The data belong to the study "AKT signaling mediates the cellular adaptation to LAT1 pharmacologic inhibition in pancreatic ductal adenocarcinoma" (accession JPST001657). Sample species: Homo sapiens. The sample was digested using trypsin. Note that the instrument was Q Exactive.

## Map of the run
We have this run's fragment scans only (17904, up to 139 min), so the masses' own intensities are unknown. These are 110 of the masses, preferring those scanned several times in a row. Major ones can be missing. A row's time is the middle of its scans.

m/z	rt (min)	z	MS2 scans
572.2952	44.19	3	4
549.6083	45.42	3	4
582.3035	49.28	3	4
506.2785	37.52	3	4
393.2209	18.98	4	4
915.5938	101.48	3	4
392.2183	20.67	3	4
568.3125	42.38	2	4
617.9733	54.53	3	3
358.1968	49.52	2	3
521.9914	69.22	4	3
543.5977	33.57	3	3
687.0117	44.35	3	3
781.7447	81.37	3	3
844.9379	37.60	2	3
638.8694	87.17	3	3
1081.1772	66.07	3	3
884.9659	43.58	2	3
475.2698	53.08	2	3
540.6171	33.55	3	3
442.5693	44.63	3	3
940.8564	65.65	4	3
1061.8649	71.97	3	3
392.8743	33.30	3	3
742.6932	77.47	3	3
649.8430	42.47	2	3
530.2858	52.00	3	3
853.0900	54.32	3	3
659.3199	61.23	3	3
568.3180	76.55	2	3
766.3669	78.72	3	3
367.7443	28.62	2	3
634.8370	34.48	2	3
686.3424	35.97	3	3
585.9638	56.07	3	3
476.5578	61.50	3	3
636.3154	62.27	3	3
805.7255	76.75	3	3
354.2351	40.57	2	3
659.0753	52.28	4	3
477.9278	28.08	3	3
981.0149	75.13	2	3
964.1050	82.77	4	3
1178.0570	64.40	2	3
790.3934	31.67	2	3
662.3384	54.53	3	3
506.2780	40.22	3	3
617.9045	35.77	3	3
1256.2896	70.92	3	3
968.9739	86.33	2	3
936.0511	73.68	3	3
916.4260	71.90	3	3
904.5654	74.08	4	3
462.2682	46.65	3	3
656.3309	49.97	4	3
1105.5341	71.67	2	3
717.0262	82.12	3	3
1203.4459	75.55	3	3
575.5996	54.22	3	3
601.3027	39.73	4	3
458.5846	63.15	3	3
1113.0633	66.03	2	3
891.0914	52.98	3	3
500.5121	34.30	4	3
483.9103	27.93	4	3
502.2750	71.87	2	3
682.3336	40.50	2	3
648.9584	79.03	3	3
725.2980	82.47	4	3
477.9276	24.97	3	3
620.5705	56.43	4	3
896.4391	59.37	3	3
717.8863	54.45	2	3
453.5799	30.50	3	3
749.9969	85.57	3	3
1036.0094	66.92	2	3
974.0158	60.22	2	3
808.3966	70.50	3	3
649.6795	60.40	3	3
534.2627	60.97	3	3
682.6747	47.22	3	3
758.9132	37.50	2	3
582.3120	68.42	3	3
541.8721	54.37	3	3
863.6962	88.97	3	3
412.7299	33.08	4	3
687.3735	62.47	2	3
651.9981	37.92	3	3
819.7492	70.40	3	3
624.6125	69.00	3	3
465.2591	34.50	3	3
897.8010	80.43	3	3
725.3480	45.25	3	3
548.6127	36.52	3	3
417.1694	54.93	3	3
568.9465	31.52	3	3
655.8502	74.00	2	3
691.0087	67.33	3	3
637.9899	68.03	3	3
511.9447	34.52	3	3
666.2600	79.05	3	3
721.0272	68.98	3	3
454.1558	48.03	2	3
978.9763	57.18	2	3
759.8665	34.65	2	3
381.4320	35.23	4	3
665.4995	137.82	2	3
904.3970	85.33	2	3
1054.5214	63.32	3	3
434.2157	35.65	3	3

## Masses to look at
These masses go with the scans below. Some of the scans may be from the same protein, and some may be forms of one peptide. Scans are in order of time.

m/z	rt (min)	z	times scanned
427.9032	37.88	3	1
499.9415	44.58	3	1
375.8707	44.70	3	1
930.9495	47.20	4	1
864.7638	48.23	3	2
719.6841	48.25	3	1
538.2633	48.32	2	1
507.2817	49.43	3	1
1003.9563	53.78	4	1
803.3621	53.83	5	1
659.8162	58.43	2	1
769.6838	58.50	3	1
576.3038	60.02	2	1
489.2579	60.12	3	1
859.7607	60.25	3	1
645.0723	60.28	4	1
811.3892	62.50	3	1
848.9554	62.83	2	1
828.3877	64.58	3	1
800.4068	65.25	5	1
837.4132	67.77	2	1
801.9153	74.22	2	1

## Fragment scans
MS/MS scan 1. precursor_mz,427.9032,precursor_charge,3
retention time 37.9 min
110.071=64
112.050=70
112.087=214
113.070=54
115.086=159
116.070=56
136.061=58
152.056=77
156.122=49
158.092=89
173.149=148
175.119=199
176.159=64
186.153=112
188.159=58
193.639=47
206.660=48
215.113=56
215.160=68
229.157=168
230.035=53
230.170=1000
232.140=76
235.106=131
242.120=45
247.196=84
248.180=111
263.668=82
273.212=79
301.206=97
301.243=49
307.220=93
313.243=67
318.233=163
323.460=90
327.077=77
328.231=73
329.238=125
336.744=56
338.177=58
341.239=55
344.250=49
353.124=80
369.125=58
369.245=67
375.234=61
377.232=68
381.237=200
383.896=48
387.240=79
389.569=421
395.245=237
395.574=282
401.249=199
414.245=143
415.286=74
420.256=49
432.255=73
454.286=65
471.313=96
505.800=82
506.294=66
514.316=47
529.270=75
Match: [TMT6plex]-RLRDS[Phospho]LGR (prob. 99%)
Source protein: Complex I assembly factor ACAD9, mitochondrial (ACAD9, Q9H845)
Identified fragments:
y1+	175.119
y2+	232.140
b1++	193.639
b3++	328.231
y1-NH3+	158.092
y2-NH3+	215.113
y4-H3PO4+	414.245
y5-H3PO4+	529.270
b4-NH3++	377.232
b5-H3PO4++	420.256
p-H3PO4+++	395.245
imm(R-NH3)	112.087
cleaved tag	230.170

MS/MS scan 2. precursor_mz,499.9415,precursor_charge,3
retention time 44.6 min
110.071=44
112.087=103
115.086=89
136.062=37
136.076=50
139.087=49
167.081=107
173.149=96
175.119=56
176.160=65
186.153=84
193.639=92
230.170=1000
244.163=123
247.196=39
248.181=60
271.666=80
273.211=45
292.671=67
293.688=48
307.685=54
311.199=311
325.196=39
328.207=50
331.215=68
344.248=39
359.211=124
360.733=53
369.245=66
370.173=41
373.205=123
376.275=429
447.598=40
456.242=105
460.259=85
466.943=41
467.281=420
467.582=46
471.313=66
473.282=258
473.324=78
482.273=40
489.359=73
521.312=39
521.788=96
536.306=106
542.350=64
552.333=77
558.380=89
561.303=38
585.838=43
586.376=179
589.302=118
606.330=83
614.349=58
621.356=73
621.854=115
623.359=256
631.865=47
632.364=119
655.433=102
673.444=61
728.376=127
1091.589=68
Match: [TMT6plex]-ETERPS[Phospho]IK[TMT6plex] (prob. 99%)
Source protein: Anillin (ANLN, Q9NQW6)
Identified fragments:
y1+	376.275
y2+	489.359
b1+	359.211
b2+	460.259
b3+	589.302
b4++	373.205
y3-H3PO4+	558.380
y4-H3PO4+	655.433
y7-H3PO4++	521.312
b4-NH3+	728.376
b6-H3PO4++	456.242
a1+	331.215
a3+	561.303
p-H3PO4+++	467.281
imm(R-NH3)	112.087
cleaved tag	230.170

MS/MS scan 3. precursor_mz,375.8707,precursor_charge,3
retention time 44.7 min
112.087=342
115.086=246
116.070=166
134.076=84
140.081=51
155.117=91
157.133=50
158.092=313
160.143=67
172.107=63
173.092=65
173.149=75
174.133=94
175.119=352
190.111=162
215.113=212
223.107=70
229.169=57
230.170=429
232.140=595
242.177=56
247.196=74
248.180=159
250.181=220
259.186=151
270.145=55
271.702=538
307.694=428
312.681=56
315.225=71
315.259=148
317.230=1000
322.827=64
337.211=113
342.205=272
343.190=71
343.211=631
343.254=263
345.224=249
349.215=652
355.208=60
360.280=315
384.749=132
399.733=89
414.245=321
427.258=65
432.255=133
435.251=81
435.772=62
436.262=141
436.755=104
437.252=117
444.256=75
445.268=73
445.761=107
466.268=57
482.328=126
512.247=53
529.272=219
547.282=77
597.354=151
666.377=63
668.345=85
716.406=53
Relative to scan 1, this peptide measures about 156.10 Da lighter. Recurring here: scan 1's y1+ and y2+. Shifted by that mass, divided by the ion's charge: scan 1's b3++ to 250.181 (b2++ here).
Match: [TMT6plex]-LRDS[Phospho]LGR (prob. 99%)
Source protein: Complex I assembly factor ACAD9, mitochondrial (ACAD9, Q9H845)
Identified fragments:
y1+	175.119
y2+	232.140
y3+	345.224
b1+	343.254
b2++	250.181
b3++	307.694
y1-NH3+	158.092
y2-NH3+	215.113
y4-H3PO4+	414.245
y5-H3PO4+	529.272
y6-H3PO4++	343.190
b2-NH3+	482.328
b3-NH3+	597.354
b4-H3PO4++	342.205
b6-H3PO4++	427.258
a1+	315.259
p-H3PO4+++	343.211
imm(R-NH3)	112.087
cleaved tag	230.170

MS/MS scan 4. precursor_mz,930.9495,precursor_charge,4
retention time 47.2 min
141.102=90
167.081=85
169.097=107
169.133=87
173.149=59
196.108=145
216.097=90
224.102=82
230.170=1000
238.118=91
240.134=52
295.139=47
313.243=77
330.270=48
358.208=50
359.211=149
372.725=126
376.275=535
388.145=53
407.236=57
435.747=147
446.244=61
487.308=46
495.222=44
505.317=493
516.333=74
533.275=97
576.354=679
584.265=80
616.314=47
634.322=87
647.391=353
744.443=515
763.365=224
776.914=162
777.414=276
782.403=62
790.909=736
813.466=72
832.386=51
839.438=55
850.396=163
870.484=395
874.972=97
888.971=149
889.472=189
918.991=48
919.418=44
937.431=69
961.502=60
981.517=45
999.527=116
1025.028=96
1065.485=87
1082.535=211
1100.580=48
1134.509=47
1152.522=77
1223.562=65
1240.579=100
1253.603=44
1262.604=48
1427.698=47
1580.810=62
Match: [TMT6plex]-ESSTESSQSAK[TMT6plex]PVSGQDTSGNTEGS[Phospho]PAAEK[TMT6plex] (prob. 99%)
Source protein: Chloride channel CLIC-like protein 1 (CLCC1, Q96S66)
Identified fragments:
y1+	376.275
y2+	505.317
y3+	576.354
y4+	647.391
y5+	744.443
y5++	372.725
b1+	359.211
b2+	446.244
b3+	533.275
b4+	634.322
b5+	763.365
b6+	850.396
b7+	937.431
b8+	1065.485
b9+	1152.522
b10+	1223.562
b11+	1580.810
b11++	790.909
b12++	839.438
b13++	888.971
b16++	1025.028
b17++	1082.535
y2-H2O+	487.308
y6-H3PO4+	813.466
y6-H3PO4++	407.236
y7-H3PO4+	870.484
y7-H3PO4++	435.747
y8-H3PO4+	999.527
y9-H3PO4+	1100.580
b4-H2O+	616.314
b6-H2O+	832.386
b7-H2O+	919.418
b9-H2O+	1134.509
b11-NH3++	782.403
b21-NH3++	1253.603
int PA-CO	141.102
int PA	169.097
int SQ	216.097
int PAA	240.134
int SGQD	388.145
int SAK[TMT6plex]	516.333
int PVSGQD	584.265
cleaved tag	230.170
b13++ isotope	889.472

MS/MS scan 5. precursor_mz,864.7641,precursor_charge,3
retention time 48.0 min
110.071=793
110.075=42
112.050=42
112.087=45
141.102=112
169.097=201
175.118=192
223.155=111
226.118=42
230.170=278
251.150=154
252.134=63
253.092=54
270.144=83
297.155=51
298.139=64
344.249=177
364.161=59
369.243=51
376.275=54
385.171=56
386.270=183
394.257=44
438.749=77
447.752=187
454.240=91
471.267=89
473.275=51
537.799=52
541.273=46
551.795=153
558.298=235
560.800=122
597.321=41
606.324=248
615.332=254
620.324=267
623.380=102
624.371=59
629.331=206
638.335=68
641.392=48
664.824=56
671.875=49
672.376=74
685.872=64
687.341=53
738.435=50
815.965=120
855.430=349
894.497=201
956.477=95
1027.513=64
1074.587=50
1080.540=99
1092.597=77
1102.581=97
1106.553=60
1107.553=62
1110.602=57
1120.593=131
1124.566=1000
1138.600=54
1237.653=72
Match: [TMT6plex]-RPASPSS[Phospho]PEHLPATPAESPAQR (prob. 85%); [TMT6plex]-RPASPS[Phospho]SPEHLPATPAESPAQR (prob. 10%)
Source protein: Sin3 histone deacetylase corepressor complex component SDS3 (SUDS3, Q9H7L9)
Identified fragments (first sequence):
y1+	175.118
y4+	471.267
y5+	558.298
y6+	687.341
y8+	855.430
y9+	956.477
y10+	1027.513
y11+	1124.566
y12+	1237.653
b1+	386.270
b4+	641.392
y4-NH3+	454.240
y5-NH3+	541.273
y11-H2O+	1106.553
b4-H2O+	623.380
b4-NH3+	624.371
b7-H3PO4+	894.497
b7-H3PO4++	447.752
b9-H3PO4+	1120.593
b9-H3PO4++	560.800
b10-H3PO4++	629.331
b11-H3PO4++	685.872
int PA-CO	141.102
int PA	169.097
int HL-CO	223.155
int HL	251.150
int PAT-H2O	252.134
int PAT	270.144
int PAQ	297.155
int PAE	298.139
int PEH	364.161
int PAES	385.171
imm(H)	110.071
imm(R-NH3)	112.087
cleaved tag	230.170
y11-H2O+ isotope	1107.553

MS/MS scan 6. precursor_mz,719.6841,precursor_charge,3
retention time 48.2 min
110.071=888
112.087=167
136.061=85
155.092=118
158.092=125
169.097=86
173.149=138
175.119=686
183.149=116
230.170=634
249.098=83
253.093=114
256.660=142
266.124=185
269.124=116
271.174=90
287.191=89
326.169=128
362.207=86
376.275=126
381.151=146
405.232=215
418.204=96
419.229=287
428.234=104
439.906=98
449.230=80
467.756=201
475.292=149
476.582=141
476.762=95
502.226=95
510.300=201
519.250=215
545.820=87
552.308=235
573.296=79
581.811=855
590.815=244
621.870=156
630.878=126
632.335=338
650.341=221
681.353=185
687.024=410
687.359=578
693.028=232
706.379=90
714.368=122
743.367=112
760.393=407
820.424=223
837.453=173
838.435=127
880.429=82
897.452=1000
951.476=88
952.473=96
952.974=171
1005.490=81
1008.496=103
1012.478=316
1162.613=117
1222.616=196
Match: [TMT6plex]-GS[Phospho]RGPGNPLDHQITNER (prob. 99%)
Source protein: Melanoma inhibitory activity protein 2 (MIA2, Q96PC5)
Identified fragments:
y1+	175.119
y3+	418.204
y4+	519.250
y5+	632.335
y6+	760.393
y7+	897.452
y7++	449.230
y8+	1012.478
y10+	1222.616
b1+	287.191
y1-NH3+	158.092
y4-NH3+	502.226
y6-NH3+	743.367
y7-NH3+	880.429
b3-H3PO4++	256.660
b6-H3PO4++	362.207
b7-H3PO4+	837.453
b7-H3PO4++	419.229
b8-H3PO4++	467.756
b10-H3PO4+	1162.613
b10-H3PO4++	581.811
b11-H3PO4++	650.341
b12-H3PO4++	714.368
p-H3PO4+++	687.024
int DH	253.093
int HQ	266.124
int PGN	269.124
int PLD	326.169
int DHQ	381.151
imm(H)	110.071
imm(R-NH3)	112.087
cleaved tag	230.170
p-H3PO4+++ isotope	687.359

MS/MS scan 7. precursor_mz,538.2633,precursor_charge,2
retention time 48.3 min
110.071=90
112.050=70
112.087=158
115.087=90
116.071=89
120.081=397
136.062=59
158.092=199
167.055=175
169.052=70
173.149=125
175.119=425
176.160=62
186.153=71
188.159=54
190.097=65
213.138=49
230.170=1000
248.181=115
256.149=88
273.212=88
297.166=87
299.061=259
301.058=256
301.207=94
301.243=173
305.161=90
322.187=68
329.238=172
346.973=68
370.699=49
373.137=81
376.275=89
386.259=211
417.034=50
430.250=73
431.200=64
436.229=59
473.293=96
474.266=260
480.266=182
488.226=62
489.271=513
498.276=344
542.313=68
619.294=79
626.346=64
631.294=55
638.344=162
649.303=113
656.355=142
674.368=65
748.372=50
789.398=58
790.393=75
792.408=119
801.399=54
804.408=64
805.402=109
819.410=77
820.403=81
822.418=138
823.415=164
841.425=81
Match: [TMT6plex]-VGSS[Phospho]NFR (prob. 85%); none of these (prob. 15%)
Source protein: Keratin, type II cytoskeletal 8 (KRT8, P05787) (or a close relative)
Identified fragments:
y1+	175.119
y2+	322.187
y3+	436.229
b1+	329.238
b2+	386.259
b3+	473.293
y1-NH3+	158.092
y2-NH3+	305.161
y6-H3PO4+	649.303
b4-H3PO4+	542.313
b5-H3PO4+	656.355
a1+	301.243
p-H3PO4++	489.271
imm(R-NH3)	112.087
imm(F)	120.081
cleaved tag	230.170

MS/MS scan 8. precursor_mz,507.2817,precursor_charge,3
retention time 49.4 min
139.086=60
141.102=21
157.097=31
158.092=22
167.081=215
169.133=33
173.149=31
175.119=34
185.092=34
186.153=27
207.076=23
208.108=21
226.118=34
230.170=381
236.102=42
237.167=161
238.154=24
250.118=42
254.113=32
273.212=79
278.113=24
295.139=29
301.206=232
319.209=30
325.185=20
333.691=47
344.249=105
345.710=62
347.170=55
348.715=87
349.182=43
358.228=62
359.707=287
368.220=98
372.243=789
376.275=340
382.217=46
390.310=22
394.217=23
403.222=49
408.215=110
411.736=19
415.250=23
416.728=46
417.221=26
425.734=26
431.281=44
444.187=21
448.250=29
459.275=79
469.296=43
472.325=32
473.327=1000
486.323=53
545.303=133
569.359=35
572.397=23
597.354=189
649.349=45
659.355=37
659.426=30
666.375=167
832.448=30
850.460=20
Match: [TMT6plex]-AAPQS[Phospho]PSVPK[TMT6plex] (prob. 99%)
Source protein: Nuclear pore complex protein Nup155 (NUP155, O75694)
Identified fragments:
y1+	376.275
y2+	473.327
y2++	237.167
y3+	572.397
y4+	659.426
b1+	301.206
b2+	372.243
b3+	469.296
b4+	597.354
b5-H3PO4+	666.375
b7-H3PO4+	850.460
a1+	273.212
a2+	344.249
a4+	569.359
int PS-CO	157.097
int PS-H2O	167.081
int PS	185.092
int PQ	226.118
cleaved tag	230.170

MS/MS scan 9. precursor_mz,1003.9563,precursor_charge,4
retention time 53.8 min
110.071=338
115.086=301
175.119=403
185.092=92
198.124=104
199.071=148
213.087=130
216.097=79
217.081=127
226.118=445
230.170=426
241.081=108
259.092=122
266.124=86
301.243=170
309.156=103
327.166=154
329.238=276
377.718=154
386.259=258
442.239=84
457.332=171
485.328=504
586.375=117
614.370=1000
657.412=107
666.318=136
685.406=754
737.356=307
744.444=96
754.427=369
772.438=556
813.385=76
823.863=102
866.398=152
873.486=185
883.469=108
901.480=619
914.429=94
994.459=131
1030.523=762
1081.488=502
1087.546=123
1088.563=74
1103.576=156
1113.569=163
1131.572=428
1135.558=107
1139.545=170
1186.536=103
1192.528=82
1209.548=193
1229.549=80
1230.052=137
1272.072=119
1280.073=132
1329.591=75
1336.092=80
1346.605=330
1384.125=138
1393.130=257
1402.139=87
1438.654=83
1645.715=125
Match: [TMT6plex]-VGVEASEETPQTSSSSARPGT[Phospho]PSDHQSQEASQFER (prob. 30%); [TMT6plex]-VGVEASEETPQTS[Phospho]SSSARPGTPSDHQSQEASQFER (prob. 15%); [TMT6plex]-VGVEASEETPQTSS[Phospho]SSARPGTPSDHQSQEASQFER (prob. 15%); [TMT6plex]-VGVEASEETPQTSSS[Phospho]SARPGTPSDHQSQEASQFER (prob. 15%); none of these (prob. 25%)
Source protein: GRB10-interacting GYF protein 2 (GIGYF2, Q6Y7W6), if the peptide is right
Identified fragments (first sequence):
y1+	175.119
y3++	226.118
y5+	666.318
y6+	737.356
y7+	866.398
y8+	994.459
y9+	1081.488
y10+	1209.548
y11+	1346.605
y14+	1645.715
b1+	329.238
b2+	386.259
b3+	485.328
b4+	614.370
b5+	685.406
b6+	772.438
b7+	901.480
b8+	1030.523
b9+	1131.572
y10-NH3+	1192.528
y11-NH3+	1329.591
y23-H3PO4++	1229.549
y24-H3PO4++	1280.073
b6-H2O+	754.427
b7-H2O+	883.469
b9-H2O+	1113.569
b21-H3PO4++	1135.558
a1+	301.243
a3+	457.332
a4+	586.375
a5+	657.412
a6+	744.444
a7+	873.486
a9+	1103.576
int PS	185.092
int SE-H2O	199.071
int QS	216.097
int SE	217.081
int EE-H2O	241.081
int EE	259.092
int HQ	266.124
int TPQ-H2O	309.156
int TPQ	327.166
imm(H)	110.071
cleaved tag	230.170
y23-H3PO4++ isotope	1230.052

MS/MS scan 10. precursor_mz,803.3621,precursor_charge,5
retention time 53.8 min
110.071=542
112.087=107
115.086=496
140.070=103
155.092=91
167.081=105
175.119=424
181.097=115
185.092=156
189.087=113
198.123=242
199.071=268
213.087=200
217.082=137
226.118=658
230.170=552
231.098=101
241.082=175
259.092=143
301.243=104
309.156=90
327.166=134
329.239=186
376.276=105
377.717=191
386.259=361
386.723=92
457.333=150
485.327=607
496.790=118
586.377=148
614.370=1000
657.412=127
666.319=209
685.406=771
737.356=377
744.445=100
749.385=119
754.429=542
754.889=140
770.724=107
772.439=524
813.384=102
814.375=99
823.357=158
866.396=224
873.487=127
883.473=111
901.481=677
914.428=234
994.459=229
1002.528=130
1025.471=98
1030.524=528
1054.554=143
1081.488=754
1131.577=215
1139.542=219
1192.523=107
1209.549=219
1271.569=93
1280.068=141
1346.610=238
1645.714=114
Match: [TMT6plex]-VGVEASEETPQTSSSSARPGT[Phospho]PSDHQSQEASQFER (prob. 30%); [TMT6plex]-VGVEASEETPQTS[Phospho]SSSARPGTPSDHQSQEASQFER (prob. 15%); [TMT6plex]-VGVEASEETPQTSS[Phospho]SSARPGTPSDHQSQEASQFER (prob. 15%); [TMT6plex]-VGVEASEETPQTSSS[Phospho]SARPGTPSDHQSQEASQFER (prob. 15%); none of these (prob. 25%)
Source protein: GRB10-interacting GYF protein 2 (GIGYF2, Q6Y7W6), if the peptide is right
Identified fragments (first sequence):
y1+	175.119
y3++	226.118
y5+	666.319
y6+	737.356
y7+	866.396
y8+	994.459
y9+	1081.488
y10+	1209.549
y11+	1346.610
y14+	1645.714
y14++	823.357
b1+	329.239
b2+	386.259
b3+	485.327
b4+	614.370
b5+	685.406
b6+	772.439
b7+	901.481
b8+	1030.524
b9+	1131.577
y10-NH3+	1192.523
y24-H3PO4++	1280.068
b6-H2O+	754.429
b7-H2O+	883.473
a1+	301.243
a3+	457.333
a4+	586.377
a5+	657.412
a6+	744.445
a7+	873.487
a8+	1002.528
int PS-H2O	167.081
int PS	185.092
int TS	189.087
int SE-H2O	199.071
int ET-H2O	213.087
int SE	217.082
int ET	231.098
int EE-H2O	241.082
int EE	259.092
int TPQ-H2O	309.156
int TPQ	327.166
imm(H)	110.071
imm(R-NH3)	112.087
cleaved tag	230.170

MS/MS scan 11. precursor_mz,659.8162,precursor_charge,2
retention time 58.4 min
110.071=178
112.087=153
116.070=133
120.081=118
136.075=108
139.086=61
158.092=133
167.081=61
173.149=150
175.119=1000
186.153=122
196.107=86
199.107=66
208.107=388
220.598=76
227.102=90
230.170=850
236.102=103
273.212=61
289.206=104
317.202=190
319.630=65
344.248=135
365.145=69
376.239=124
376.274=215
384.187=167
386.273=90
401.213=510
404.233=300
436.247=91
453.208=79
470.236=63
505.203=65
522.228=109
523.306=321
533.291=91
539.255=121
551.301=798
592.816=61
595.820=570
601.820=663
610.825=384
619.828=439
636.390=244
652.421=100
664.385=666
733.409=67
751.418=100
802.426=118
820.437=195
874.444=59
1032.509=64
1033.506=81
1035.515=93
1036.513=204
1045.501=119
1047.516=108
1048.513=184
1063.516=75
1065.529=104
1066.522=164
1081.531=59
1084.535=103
Match: [TMT6plex]-SSFLSS[Phospho]PER (prob. 99%)
Source protein: C2 domain-containing protein 3 (C2CD3, Q4AC94)
Identified fragments:
y1+	175.119
y3+	401.213
b1+	317.202
b2+	404.233
b3+	551.301
b4+	664.385
b5+	751.418
y1-NH3+	158.092
y3-NH3+	384.187
y4-H3PO4+	470.236
b3-H2O+	533.291
b5-H2O+	733.409
b6-H3PO4+	820.437
a1+	289.206
a2+	376.239
a3+	523.306
a4+	636.390
p-H3PO4++	610.825
int PE-CO	199.107
int PE	227.102
imm(R-NH3)	112.087
imm(F)	120.081
cleaved tag	230.170

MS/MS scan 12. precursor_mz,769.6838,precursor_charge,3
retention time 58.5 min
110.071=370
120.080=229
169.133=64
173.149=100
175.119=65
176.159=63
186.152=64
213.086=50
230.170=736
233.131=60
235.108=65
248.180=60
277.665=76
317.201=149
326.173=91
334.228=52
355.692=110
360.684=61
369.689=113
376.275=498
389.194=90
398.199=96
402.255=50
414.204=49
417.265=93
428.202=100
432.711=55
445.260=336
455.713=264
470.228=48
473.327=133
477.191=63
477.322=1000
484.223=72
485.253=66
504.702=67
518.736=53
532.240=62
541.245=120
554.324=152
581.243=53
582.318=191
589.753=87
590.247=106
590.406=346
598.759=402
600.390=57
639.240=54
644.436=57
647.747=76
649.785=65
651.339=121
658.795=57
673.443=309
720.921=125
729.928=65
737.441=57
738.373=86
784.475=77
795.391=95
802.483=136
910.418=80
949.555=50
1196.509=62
Match: [TMT6plex]-SQHSS[Phospho]GN[Deamidated]GNDFEM[Oxidation]ITK[TMT6plex] (prob. 90%)
Source protein: Translocation protein SEC62 (SEC62, Q99442)
Identified fragments:
y1+	376.275
y2+	477.322
y3+	590.406
y4+	737.441
b1+	317.201
b2+	445.260
b3+	582.318
b7++	504.702
b10++	647.747
y4-CH4SO+	673.443
y5-CH4SO+	802.483
y6-CH4SO+	949.555
b4-H2O+	651.339
b4-H2O++	326.173
b5-H3PO4+	738.373
b5-H3PO4++	369.689
b6-H3PO4+	795.391
b6-H3PO4++	398.199
b7-H3PO4+	910.418
b7-H3PO4++	455.713
b8-H3PO4++	484.223
b9-H3PO4++	541.245
b10-H3PO4+	1196.509
b10-H3PO4++	598.759
a2+	417.265
a3+	554.324
imm(H)	110.071
imm(F)	120.080
cleaved tag	230.170

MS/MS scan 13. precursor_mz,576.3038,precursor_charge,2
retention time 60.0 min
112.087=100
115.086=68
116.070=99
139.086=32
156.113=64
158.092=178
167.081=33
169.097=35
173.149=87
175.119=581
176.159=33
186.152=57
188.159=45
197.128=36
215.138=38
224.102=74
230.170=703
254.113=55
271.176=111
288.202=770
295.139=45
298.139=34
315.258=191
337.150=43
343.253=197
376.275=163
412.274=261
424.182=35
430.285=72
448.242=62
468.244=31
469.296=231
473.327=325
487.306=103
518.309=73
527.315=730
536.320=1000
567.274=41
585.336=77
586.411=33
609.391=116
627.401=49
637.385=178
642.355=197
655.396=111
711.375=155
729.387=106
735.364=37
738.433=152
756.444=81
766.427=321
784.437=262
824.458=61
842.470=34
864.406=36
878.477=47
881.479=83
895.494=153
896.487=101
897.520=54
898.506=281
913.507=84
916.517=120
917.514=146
Match: [TMT6plex]-LS[Phospho]GPAELR (prob. 99%)
Source protein: Melanoma inhibitory activity protein 2 (MIA2, Q96PC5) (or a close relative)
Identified fragments:
y1+	175.119
y2+	288.202
y5+	585.336
y6+	642.355
b1+	343.253
b3+	567.274
b5+	735.364
b6+	864.406
y1-NH3+	158.092
y2-NH3+	271.176
y7-H3PO4+	711.375
b2-H3PO4+	412.274
b3-H3PO4+	469.296
b5-H3PO4+	637.385
b6-H3PO4+	766.427
a1+	315.258
p-H3PO4++	527.315
int PA	169.097
int PAE	298.139
imm(R-NH3)	112.087
cleaved tag	230.170

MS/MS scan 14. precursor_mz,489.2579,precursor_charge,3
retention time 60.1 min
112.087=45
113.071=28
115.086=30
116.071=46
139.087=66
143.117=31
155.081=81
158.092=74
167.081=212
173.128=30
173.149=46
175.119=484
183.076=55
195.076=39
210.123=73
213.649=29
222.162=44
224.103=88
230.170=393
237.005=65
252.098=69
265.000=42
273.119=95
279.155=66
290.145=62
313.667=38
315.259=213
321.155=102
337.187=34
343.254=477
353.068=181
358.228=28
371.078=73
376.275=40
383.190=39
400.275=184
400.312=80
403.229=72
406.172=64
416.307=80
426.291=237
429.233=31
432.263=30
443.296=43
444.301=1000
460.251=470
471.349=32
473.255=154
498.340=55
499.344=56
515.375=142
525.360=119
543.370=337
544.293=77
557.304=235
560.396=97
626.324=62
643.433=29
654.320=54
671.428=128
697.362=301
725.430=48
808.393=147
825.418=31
Match: [TMT6plex]-ITVQAS[Phospho]PGLDR (prob. 99%)
Source protein: Mitogen-activated protein kinase kinase kinase 11 (MAP3K11, Q16584)
Identified fragments:
y1+	175.119
y2+	290.145
y3+	403.229
y4+	460.251
y5+	557.304
y5++	279.155
b1+	343.254
b2+	444.301
b3+	543.370
b4+	671.428
y1-NH3+	158.092
y2-NH3+	273.119
y6-H3PO4+	626.324
y6-H3PO4++	313.667
y7-H3PO4+	697.362
y8-H3PO4+	825.418
b2-H2O+	426.291
b3-H2O+	525.360
a1+	315.259
a2+	416.307
a3+	515.375
a4+	643.433
int PG	155.081
int PGLD	383.190
imm(R-NH3)	112.087
cleaved tag	230.170

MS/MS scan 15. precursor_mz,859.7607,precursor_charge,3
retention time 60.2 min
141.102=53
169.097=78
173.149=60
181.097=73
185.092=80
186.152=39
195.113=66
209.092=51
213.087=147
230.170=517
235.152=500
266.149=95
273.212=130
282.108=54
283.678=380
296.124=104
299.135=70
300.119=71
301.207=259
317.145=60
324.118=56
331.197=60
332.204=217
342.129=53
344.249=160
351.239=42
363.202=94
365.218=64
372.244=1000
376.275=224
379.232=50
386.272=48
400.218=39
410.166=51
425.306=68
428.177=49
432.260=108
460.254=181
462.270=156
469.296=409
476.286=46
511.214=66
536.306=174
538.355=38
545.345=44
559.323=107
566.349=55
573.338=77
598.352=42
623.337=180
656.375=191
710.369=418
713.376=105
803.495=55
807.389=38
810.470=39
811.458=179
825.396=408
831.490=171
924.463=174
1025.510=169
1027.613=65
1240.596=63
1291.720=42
Match: [TMT6plex]-AAPPPPALT[Phospho]PDSQTVDSSC[Carbamidomethyl]K[TMT6plex] (prob. 98%)
Source protein: Splicing factor, arginine/serine-rich 19 (SCAF1, Q9H7N4)
Identified fragments:
y1+	376.275
y2+	536.306
y3+	623.337
y4+	710.369
y5+	825.396
y6+	924.463
y7+	1025.510
y9+	1240.596
b1+	301.207
b2+	372.244
b3+	469.296
b4+	566.349
b7+	831.490
y5-H2O+	807.389
b9-H3PO4+	1027.613
a1+	273.212
a2+	344.249
a4+	538.355
a7+	803.495
int AP-CO	141.102
int AP	169.097
int PD-CO	185.092
int PP	195.113
int PD	213.087
int APP	266.149
int PDS-H2O	282.108
int SQT-H2O	299.135
int PDS	300.119
int SQT	317.145
int APPP	363.202
int PPAL	379.232
int PDSQ	428.177
int PPPPA	460.254
int PPPAL	476.286
int PPPPAL	573.338
cleaved tag	230.170

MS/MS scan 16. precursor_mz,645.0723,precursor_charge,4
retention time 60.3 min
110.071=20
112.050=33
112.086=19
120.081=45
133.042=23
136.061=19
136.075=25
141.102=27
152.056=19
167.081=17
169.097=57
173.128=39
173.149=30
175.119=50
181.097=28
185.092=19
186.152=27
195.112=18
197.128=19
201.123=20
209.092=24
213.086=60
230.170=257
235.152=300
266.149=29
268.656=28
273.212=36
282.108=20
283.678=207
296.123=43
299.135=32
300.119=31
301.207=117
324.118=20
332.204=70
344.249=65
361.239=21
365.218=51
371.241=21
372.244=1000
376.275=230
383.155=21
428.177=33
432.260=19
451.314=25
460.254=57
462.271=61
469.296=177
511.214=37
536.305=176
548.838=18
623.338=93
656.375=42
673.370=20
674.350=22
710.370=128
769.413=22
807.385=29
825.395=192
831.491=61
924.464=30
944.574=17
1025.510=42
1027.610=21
The same neutral mass as scan 15, at another charge and at about the same time. Shared peaks include that scan's b7+, y1+, y2+, y3+, y4+, y5+, y6+ and y7+.
Match: [TMT6plex]-AAPPPPALT[Phospho]PDSQTVDSSC[Carbamidomethyl]K[TMT6plex] (prob. 80%); [TMT6plex]-AAPPPPALTPDS[Phospho]QTVDSSC[Carbamidomethyl]K[TMT6plex] (prob. 15%)
Source protein: Splicing factor, arginine/serine-rich 19 (SCAF1, Q9H7N4)
Identified fragments (first sequence):
y1+	376.275
y2+	536.305
y2++	268.656
y3+	623.338
y4+	710.370
y5+	825.395
y6+	924.464
y7+	1025.510
b1+	301.207
b2+	372.244
b3+	469.296
b7+	831.491
b8+	944.574
y5-H2O+	807.385
b9-H3PO4+	1027.610
a1+	273.212
a2+	344.249
int AP-CO	141.102
int AP	169.097
int TV-CO	173.128
int PD-CO	185.092
int PP	195.112
int TV	201.123
int PD	213.086
int APP	266.149
int PDS-H2O	282.108
int PDS	300.119
int PDSQ	428.177
int PPPPA	460.254
imm(C(cam))	133.042
cleaved tag	230.170

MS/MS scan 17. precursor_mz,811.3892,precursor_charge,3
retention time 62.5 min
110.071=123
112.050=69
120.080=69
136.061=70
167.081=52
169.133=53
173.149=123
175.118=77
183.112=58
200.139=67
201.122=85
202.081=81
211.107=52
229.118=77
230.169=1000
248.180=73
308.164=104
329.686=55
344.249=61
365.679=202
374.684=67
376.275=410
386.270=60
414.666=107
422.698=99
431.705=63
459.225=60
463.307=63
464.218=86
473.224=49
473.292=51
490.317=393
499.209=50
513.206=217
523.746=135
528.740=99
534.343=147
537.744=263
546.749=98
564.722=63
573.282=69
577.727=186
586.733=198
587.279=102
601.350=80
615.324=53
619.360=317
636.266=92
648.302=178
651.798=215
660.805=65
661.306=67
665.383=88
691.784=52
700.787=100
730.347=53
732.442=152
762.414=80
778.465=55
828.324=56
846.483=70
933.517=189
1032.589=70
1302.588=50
Match: [TMT6plex]-RC[Carbamidomethyl]S[Phospho]DNTEVEVSNLENK[TMT6plex] (prob. 99%)
Source protein: Anillin (ANLN, Q9NQW6)
Identified fragments:
y1+	376.275
y2+	490.317
y3+	619.360
y4+	732.442
y5+	846.483
y6+	933.517
y7+	1032.589
b1+	386.270
b4+	828.324
b4++	414.666
b7++	586.733
b8++	636.266
b9++	700.787
y2-NH3+	473.292
y3-H2O+	601.350
b3-H3PO4+	615.324
b3-H3PO4++	308.164
b4-H3PO4+	730.347
b4-H3PO4++	365.679
b5-H3PO4++	422.698
b6-H3PO4++	473.224
b6-H2O++	513.206
b7-H3PO4++	537.744
b7-H2O++	577.727
b8-H3PO4++	587.279
b9-H3PO4+	1302.588
b9-H3PO4++	651.798
b9-H2O++	691.784
int EV-CO	201.122
int SN	202.081
int EV-H2O	211.107
int EV	229.118
cleaved tag	230.169

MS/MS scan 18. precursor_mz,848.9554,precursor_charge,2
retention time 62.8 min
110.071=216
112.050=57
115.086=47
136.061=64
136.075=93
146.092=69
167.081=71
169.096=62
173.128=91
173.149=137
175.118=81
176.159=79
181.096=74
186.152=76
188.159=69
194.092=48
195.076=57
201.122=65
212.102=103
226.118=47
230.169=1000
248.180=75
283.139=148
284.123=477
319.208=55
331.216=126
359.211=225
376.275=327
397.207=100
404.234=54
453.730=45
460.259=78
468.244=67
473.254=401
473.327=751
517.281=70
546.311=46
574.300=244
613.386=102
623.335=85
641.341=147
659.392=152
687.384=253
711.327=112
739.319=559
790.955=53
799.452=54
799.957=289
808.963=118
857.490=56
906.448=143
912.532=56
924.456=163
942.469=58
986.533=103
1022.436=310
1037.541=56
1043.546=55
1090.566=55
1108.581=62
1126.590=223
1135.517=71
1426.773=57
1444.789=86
Match: [TMT6plex]-ETGGILGEGT[Phospho]PK[TMT6plex] (prob. 90%)
Source protein: Chloride channel CLIC-like protein 1 (CLCC1, Q96S66)
Identified fragments:
y1+	376.275
y2+	473.327
b1+	359.211
b2+	460.259
b3+	517.281
b4+	574.300
b5+	687.384
b7+	857.490
b8+	986.533
b9+	1043.546
y4-H3PO4+	613.386
y6-H3PO4+	799.452
y7-H3PO4+	912.532
b10-H3PO4+	1126.590
a1+	331.216
a5+	659.392
p-H3PO4++	799.957
cleaved tag	230.169

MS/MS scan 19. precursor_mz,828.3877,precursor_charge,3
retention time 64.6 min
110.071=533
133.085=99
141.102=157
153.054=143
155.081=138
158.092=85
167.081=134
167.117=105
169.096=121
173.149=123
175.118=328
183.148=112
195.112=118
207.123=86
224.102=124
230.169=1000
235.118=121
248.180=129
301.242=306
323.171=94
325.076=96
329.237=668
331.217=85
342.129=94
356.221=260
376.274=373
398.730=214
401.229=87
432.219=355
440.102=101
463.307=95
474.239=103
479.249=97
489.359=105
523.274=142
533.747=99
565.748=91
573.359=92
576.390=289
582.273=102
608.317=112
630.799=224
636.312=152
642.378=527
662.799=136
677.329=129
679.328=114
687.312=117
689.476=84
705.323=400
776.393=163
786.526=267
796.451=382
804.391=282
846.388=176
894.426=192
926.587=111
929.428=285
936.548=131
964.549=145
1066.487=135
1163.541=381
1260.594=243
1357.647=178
Match: [TMT6plex]-VPFS[Phospho]PGPAPPPHM[Oxidation]GELDQER (prob. 90%)
Source protein: GRB10-interacting GYF protein 2 (GIGYF2, Q6Y7W6)
Identified fragments:
y1+	175.118
y3+	432.219
y7+	846.388
y9++	565.748
y11++	662.799
b1+	329.237
b3+	573.359
b6+	894.426
y1-NH3+	158.092
y8-CH4SO+	929.428
y9-CH4SO+	1066.487
y9-CH4SO++	533.747
y10-CH4SO+	1163.541
y11-CH4SO+	1260.594
y11-CH4SO++	630.799
y12-CH4SO+	1357.647
b4-H3PO4+	642.378
b6-H3PO4+	796.451
b8-H3PO4+	964.549
a1+	301.242
int PGPA	323.171
imm(H)	110.071
cleaved tag	230.169

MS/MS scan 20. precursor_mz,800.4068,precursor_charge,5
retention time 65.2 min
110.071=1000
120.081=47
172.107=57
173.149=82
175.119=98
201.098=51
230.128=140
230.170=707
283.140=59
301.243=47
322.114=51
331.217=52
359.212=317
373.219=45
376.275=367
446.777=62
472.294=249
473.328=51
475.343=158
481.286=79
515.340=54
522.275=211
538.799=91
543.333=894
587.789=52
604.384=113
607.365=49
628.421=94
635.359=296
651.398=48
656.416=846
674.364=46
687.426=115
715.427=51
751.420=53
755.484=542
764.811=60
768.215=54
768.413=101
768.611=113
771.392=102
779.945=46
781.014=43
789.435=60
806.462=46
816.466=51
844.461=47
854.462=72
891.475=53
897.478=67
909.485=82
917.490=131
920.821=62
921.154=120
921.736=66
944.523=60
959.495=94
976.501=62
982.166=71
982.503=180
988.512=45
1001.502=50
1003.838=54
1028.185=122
Match: [TMT6plex]-EIAIVHS[Phospho]DAEK[TMT6plex]EQEEEEQK[TMT6plex]QEM[Oxidation]EVK[TMT6plex] (prob. 99%)
Source protein: Pinin (PNN, Q9H307)
Identified fragments:
y1+	376.275
y2+	475.343
y3+	604.384
y4+	751.420
b1+	359.212
b2+	472.294
b3+	543.333
b4+	656.416
b5+	755.484
b6++	446.777
b8++	587.789
y4-CH4SO+	687.426
y5-CH4SO+	816.466
y6-CH4SO+	944.523
b7-H3PO4++	481.286
b8-H3PO4++	538.799
a1+	331.217
a3+	515.340
a4+	628.421
imm(H)	110.071
cleaved tag	230.170

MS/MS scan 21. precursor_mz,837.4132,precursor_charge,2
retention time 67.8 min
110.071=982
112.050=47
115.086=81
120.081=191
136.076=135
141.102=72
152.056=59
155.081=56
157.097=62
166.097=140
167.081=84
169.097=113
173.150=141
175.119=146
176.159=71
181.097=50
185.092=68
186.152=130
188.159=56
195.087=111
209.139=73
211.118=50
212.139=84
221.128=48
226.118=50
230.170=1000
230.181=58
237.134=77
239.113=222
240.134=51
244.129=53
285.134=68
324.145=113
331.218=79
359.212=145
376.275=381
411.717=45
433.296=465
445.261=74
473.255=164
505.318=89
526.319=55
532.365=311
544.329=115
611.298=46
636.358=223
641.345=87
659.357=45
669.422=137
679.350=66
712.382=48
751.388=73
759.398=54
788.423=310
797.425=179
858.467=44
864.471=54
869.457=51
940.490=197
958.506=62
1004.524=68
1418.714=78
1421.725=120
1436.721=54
Match: [TMT6plex]-ENVS[Phospho]ALDMEK[TMT6plex] (prob. 99%)
Source protein: Pinin (PNN, Q9H307)
Identified fragments:
y1+	376.275
y2+	505.318
y3+	636.358
y4+	751.388
y5+	864.471
b1+	359.212
b2+	473.255
y7-H3PO4+	1004.524
b4-H3PO4+	641.345
b5-H3PO4+	712.382
b7-H3PO4+	940.490
a1+	331.218
a2+	445.261
a3+	544.329
p-H3PO4++	788.423
cleaved tag	230.170

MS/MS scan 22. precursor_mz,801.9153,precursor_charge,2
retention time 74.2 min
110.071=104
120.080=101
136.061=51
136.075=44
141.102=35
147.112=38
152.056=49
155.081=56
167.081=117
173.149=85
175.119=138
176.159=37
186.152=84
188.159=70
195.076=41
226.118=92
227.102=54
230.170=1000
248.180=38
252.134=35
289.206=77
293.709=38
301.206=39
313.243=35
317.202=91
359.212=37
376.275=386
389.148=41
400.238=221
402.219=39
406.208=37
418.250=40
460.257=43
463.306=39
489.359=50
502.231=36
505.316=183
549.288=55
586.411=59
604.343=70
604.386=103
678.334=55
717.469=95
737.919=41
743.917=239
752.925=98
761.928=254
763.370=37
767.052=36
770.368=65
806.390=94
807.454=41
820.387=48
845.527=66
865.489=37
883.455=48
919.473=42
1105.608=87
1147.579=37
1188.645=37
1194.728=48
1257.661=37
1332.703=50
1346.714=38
Match: [TMT6plex]-ST[Phospho]MEQLVEK[TMT6plex] (prob. 98%)
Source protein: Myotubularin-related protein 13 (SBF2, Q86WG5)
Identified fragments:
y1+	376.275
y2+	505.316
y3+	604.386
y4+	717.469
y5+	845.527
y7+	1105.608
b1+	317.202
y8-H3PO4+	1188.645
b2-H3PO4+	400.238
a1+	289.206
p-H3PO4++	752.925
int MEQ	389.148
int MEQL	502.231
cleaved tag	230.170

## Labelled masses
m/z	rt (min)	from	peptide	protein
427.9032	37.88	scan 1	[TMT6plex]-RLRDS[Phospho]LGR	ACAD9
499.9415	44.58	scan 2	[TMT6plex]-ETERPS[Phospho]IK[TMT6plex]	ANLN
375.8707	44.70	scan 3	[TMT6plex]-LRDS[Phospho]LGR	ACAD9
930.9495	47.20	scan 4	[TMT6plex]-ESSTESSQSAK[TMT6plex]PVSGQDTSGNTEGS[Phospho]PAAEK[TMT6plex]	CLCC1
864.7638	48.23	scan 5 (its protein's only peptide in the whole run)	[TMT6plex]-RPASPSS[Phospho]PEHLPATPAESPAQR (site uncertain)	SUDS3 (rests on one peptide)
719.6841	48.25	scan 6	[TMT6plex]-GS[Phospho]RGPGNPLDHQITNER	MIA2
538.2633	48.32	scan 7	[TMT6plex]-VGSS[Phospho]NFR	KRT8 (or a close relative)
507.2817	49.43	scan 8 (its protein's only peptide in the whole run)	[TMT6plex]-AAPQS[Phospho]PSVPK[TMT6plex]	NUP155 (rests on one peptide)
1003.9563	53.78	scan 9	[TMT6plex]-VGVEASEETPQTSSSSARPGT[Phospho]PSDHQSQEASQFER (only a guess)	GIGYF2, if the peptide is right
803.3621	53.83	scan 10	[TMT6plex]-VGVEASEETPQTSSSSARPGT[Phospho]PSDHQSQEASQFER (only a guess)	GIGYF2, if the peptide is right
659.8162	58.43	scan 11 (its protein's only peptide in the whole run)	[TMT6plex]-SSFLSS[Phospho]PER	C2CD3 (rests on one peptide)
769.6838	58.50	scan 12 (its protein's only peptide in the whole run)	[TMT6plex]-SQHSS[Phospho]GN[Deamidated]GNDFEM[Oxidation]ITK[TMT6plex]	SEC62 (rests on one peptide)
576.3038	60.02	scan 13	[TMT6plex]-LS[Phospho]GPAELR	MIA2 (or a close relative)
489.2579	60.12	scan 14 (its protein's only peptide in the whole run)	[TMT6plex]-ITVQAS[Phospho]PGLDR	MAP3K11 (rests on one peptide)
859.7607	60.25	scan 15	[TMT6plex]-AAPPPPALT[Phospho]PDSQTVDSSC[Carbamidomethyl]K[TMT6plex]	SCAF1
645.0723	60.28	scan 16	[TMT6plex]-AAPPPPALT[Phospho]PDSQTVDSSC[Carbamidomethyl]K[TMT6plex] (site uncertain)	SCAF1
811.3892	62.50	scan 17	[TMT6plex]-RC[Carbamidomethyl]S[Phospho]DNTEVEVSNLENK[TMT6plex]	ANLN
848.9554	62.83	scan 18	[TMT6plex]-ETGGILGEGT[Phospho]PK[TMT6plex]	CLCC1
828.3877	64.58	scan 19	[TMT6plex]-VPFS[Phospho]PGPAPPPHM[Oxidation]GELDQER	GIGYF2
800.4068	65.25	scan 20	[TMT6plex]-EIAIVHS[Phospho]DAEK[TMT6plex]EQEEEEQK[TMT6plex]QEM[Oxidation]EVK[TMT6plex]	PNN
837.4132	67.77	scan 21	[TMT6plex]-ENVS[Phospho]ALDMEK[TMT6plex]	PNN
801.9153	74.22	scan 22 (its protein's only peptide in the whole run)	[TMT6plex]-ST[Phospho]MEQLVEK[TMT6plex]	SBF2 (rests on one peptide)

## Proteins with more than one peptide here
- Scans 1 and 3: 2 peptides of Complex I assembly factor ACAD9, mitochondrial (ACAD9, Q9H845). These scans cover residues 470-477 of its 621 residues.
- Scans 2 and 17: 2 peptides of Anillin (ANLN, Q9NQW6). These scans cover residues 70-85 and 683-690 of its 1124 residues.
- Scans 4 and 18: 2 peptides of Chloride channel CLIC-like protein 1 (CLCC1, Q96S66). These scans cover residues 473-514 of its 551 residues.
- Scans 6 and 13: 2 peptides of Melanoma inhibitory activity protein 2 (MIA2, Q96PC5). These scans cover residues 1166-1182 and 1242-1249 of its 1412 residues. 1 of the peptides could also come from a close relative.
- Scans 20 and 21: 2 peptides of Pinin (PNN, Q9H307). These scans cover residues 341-365 and 447-456 of its 717 residues.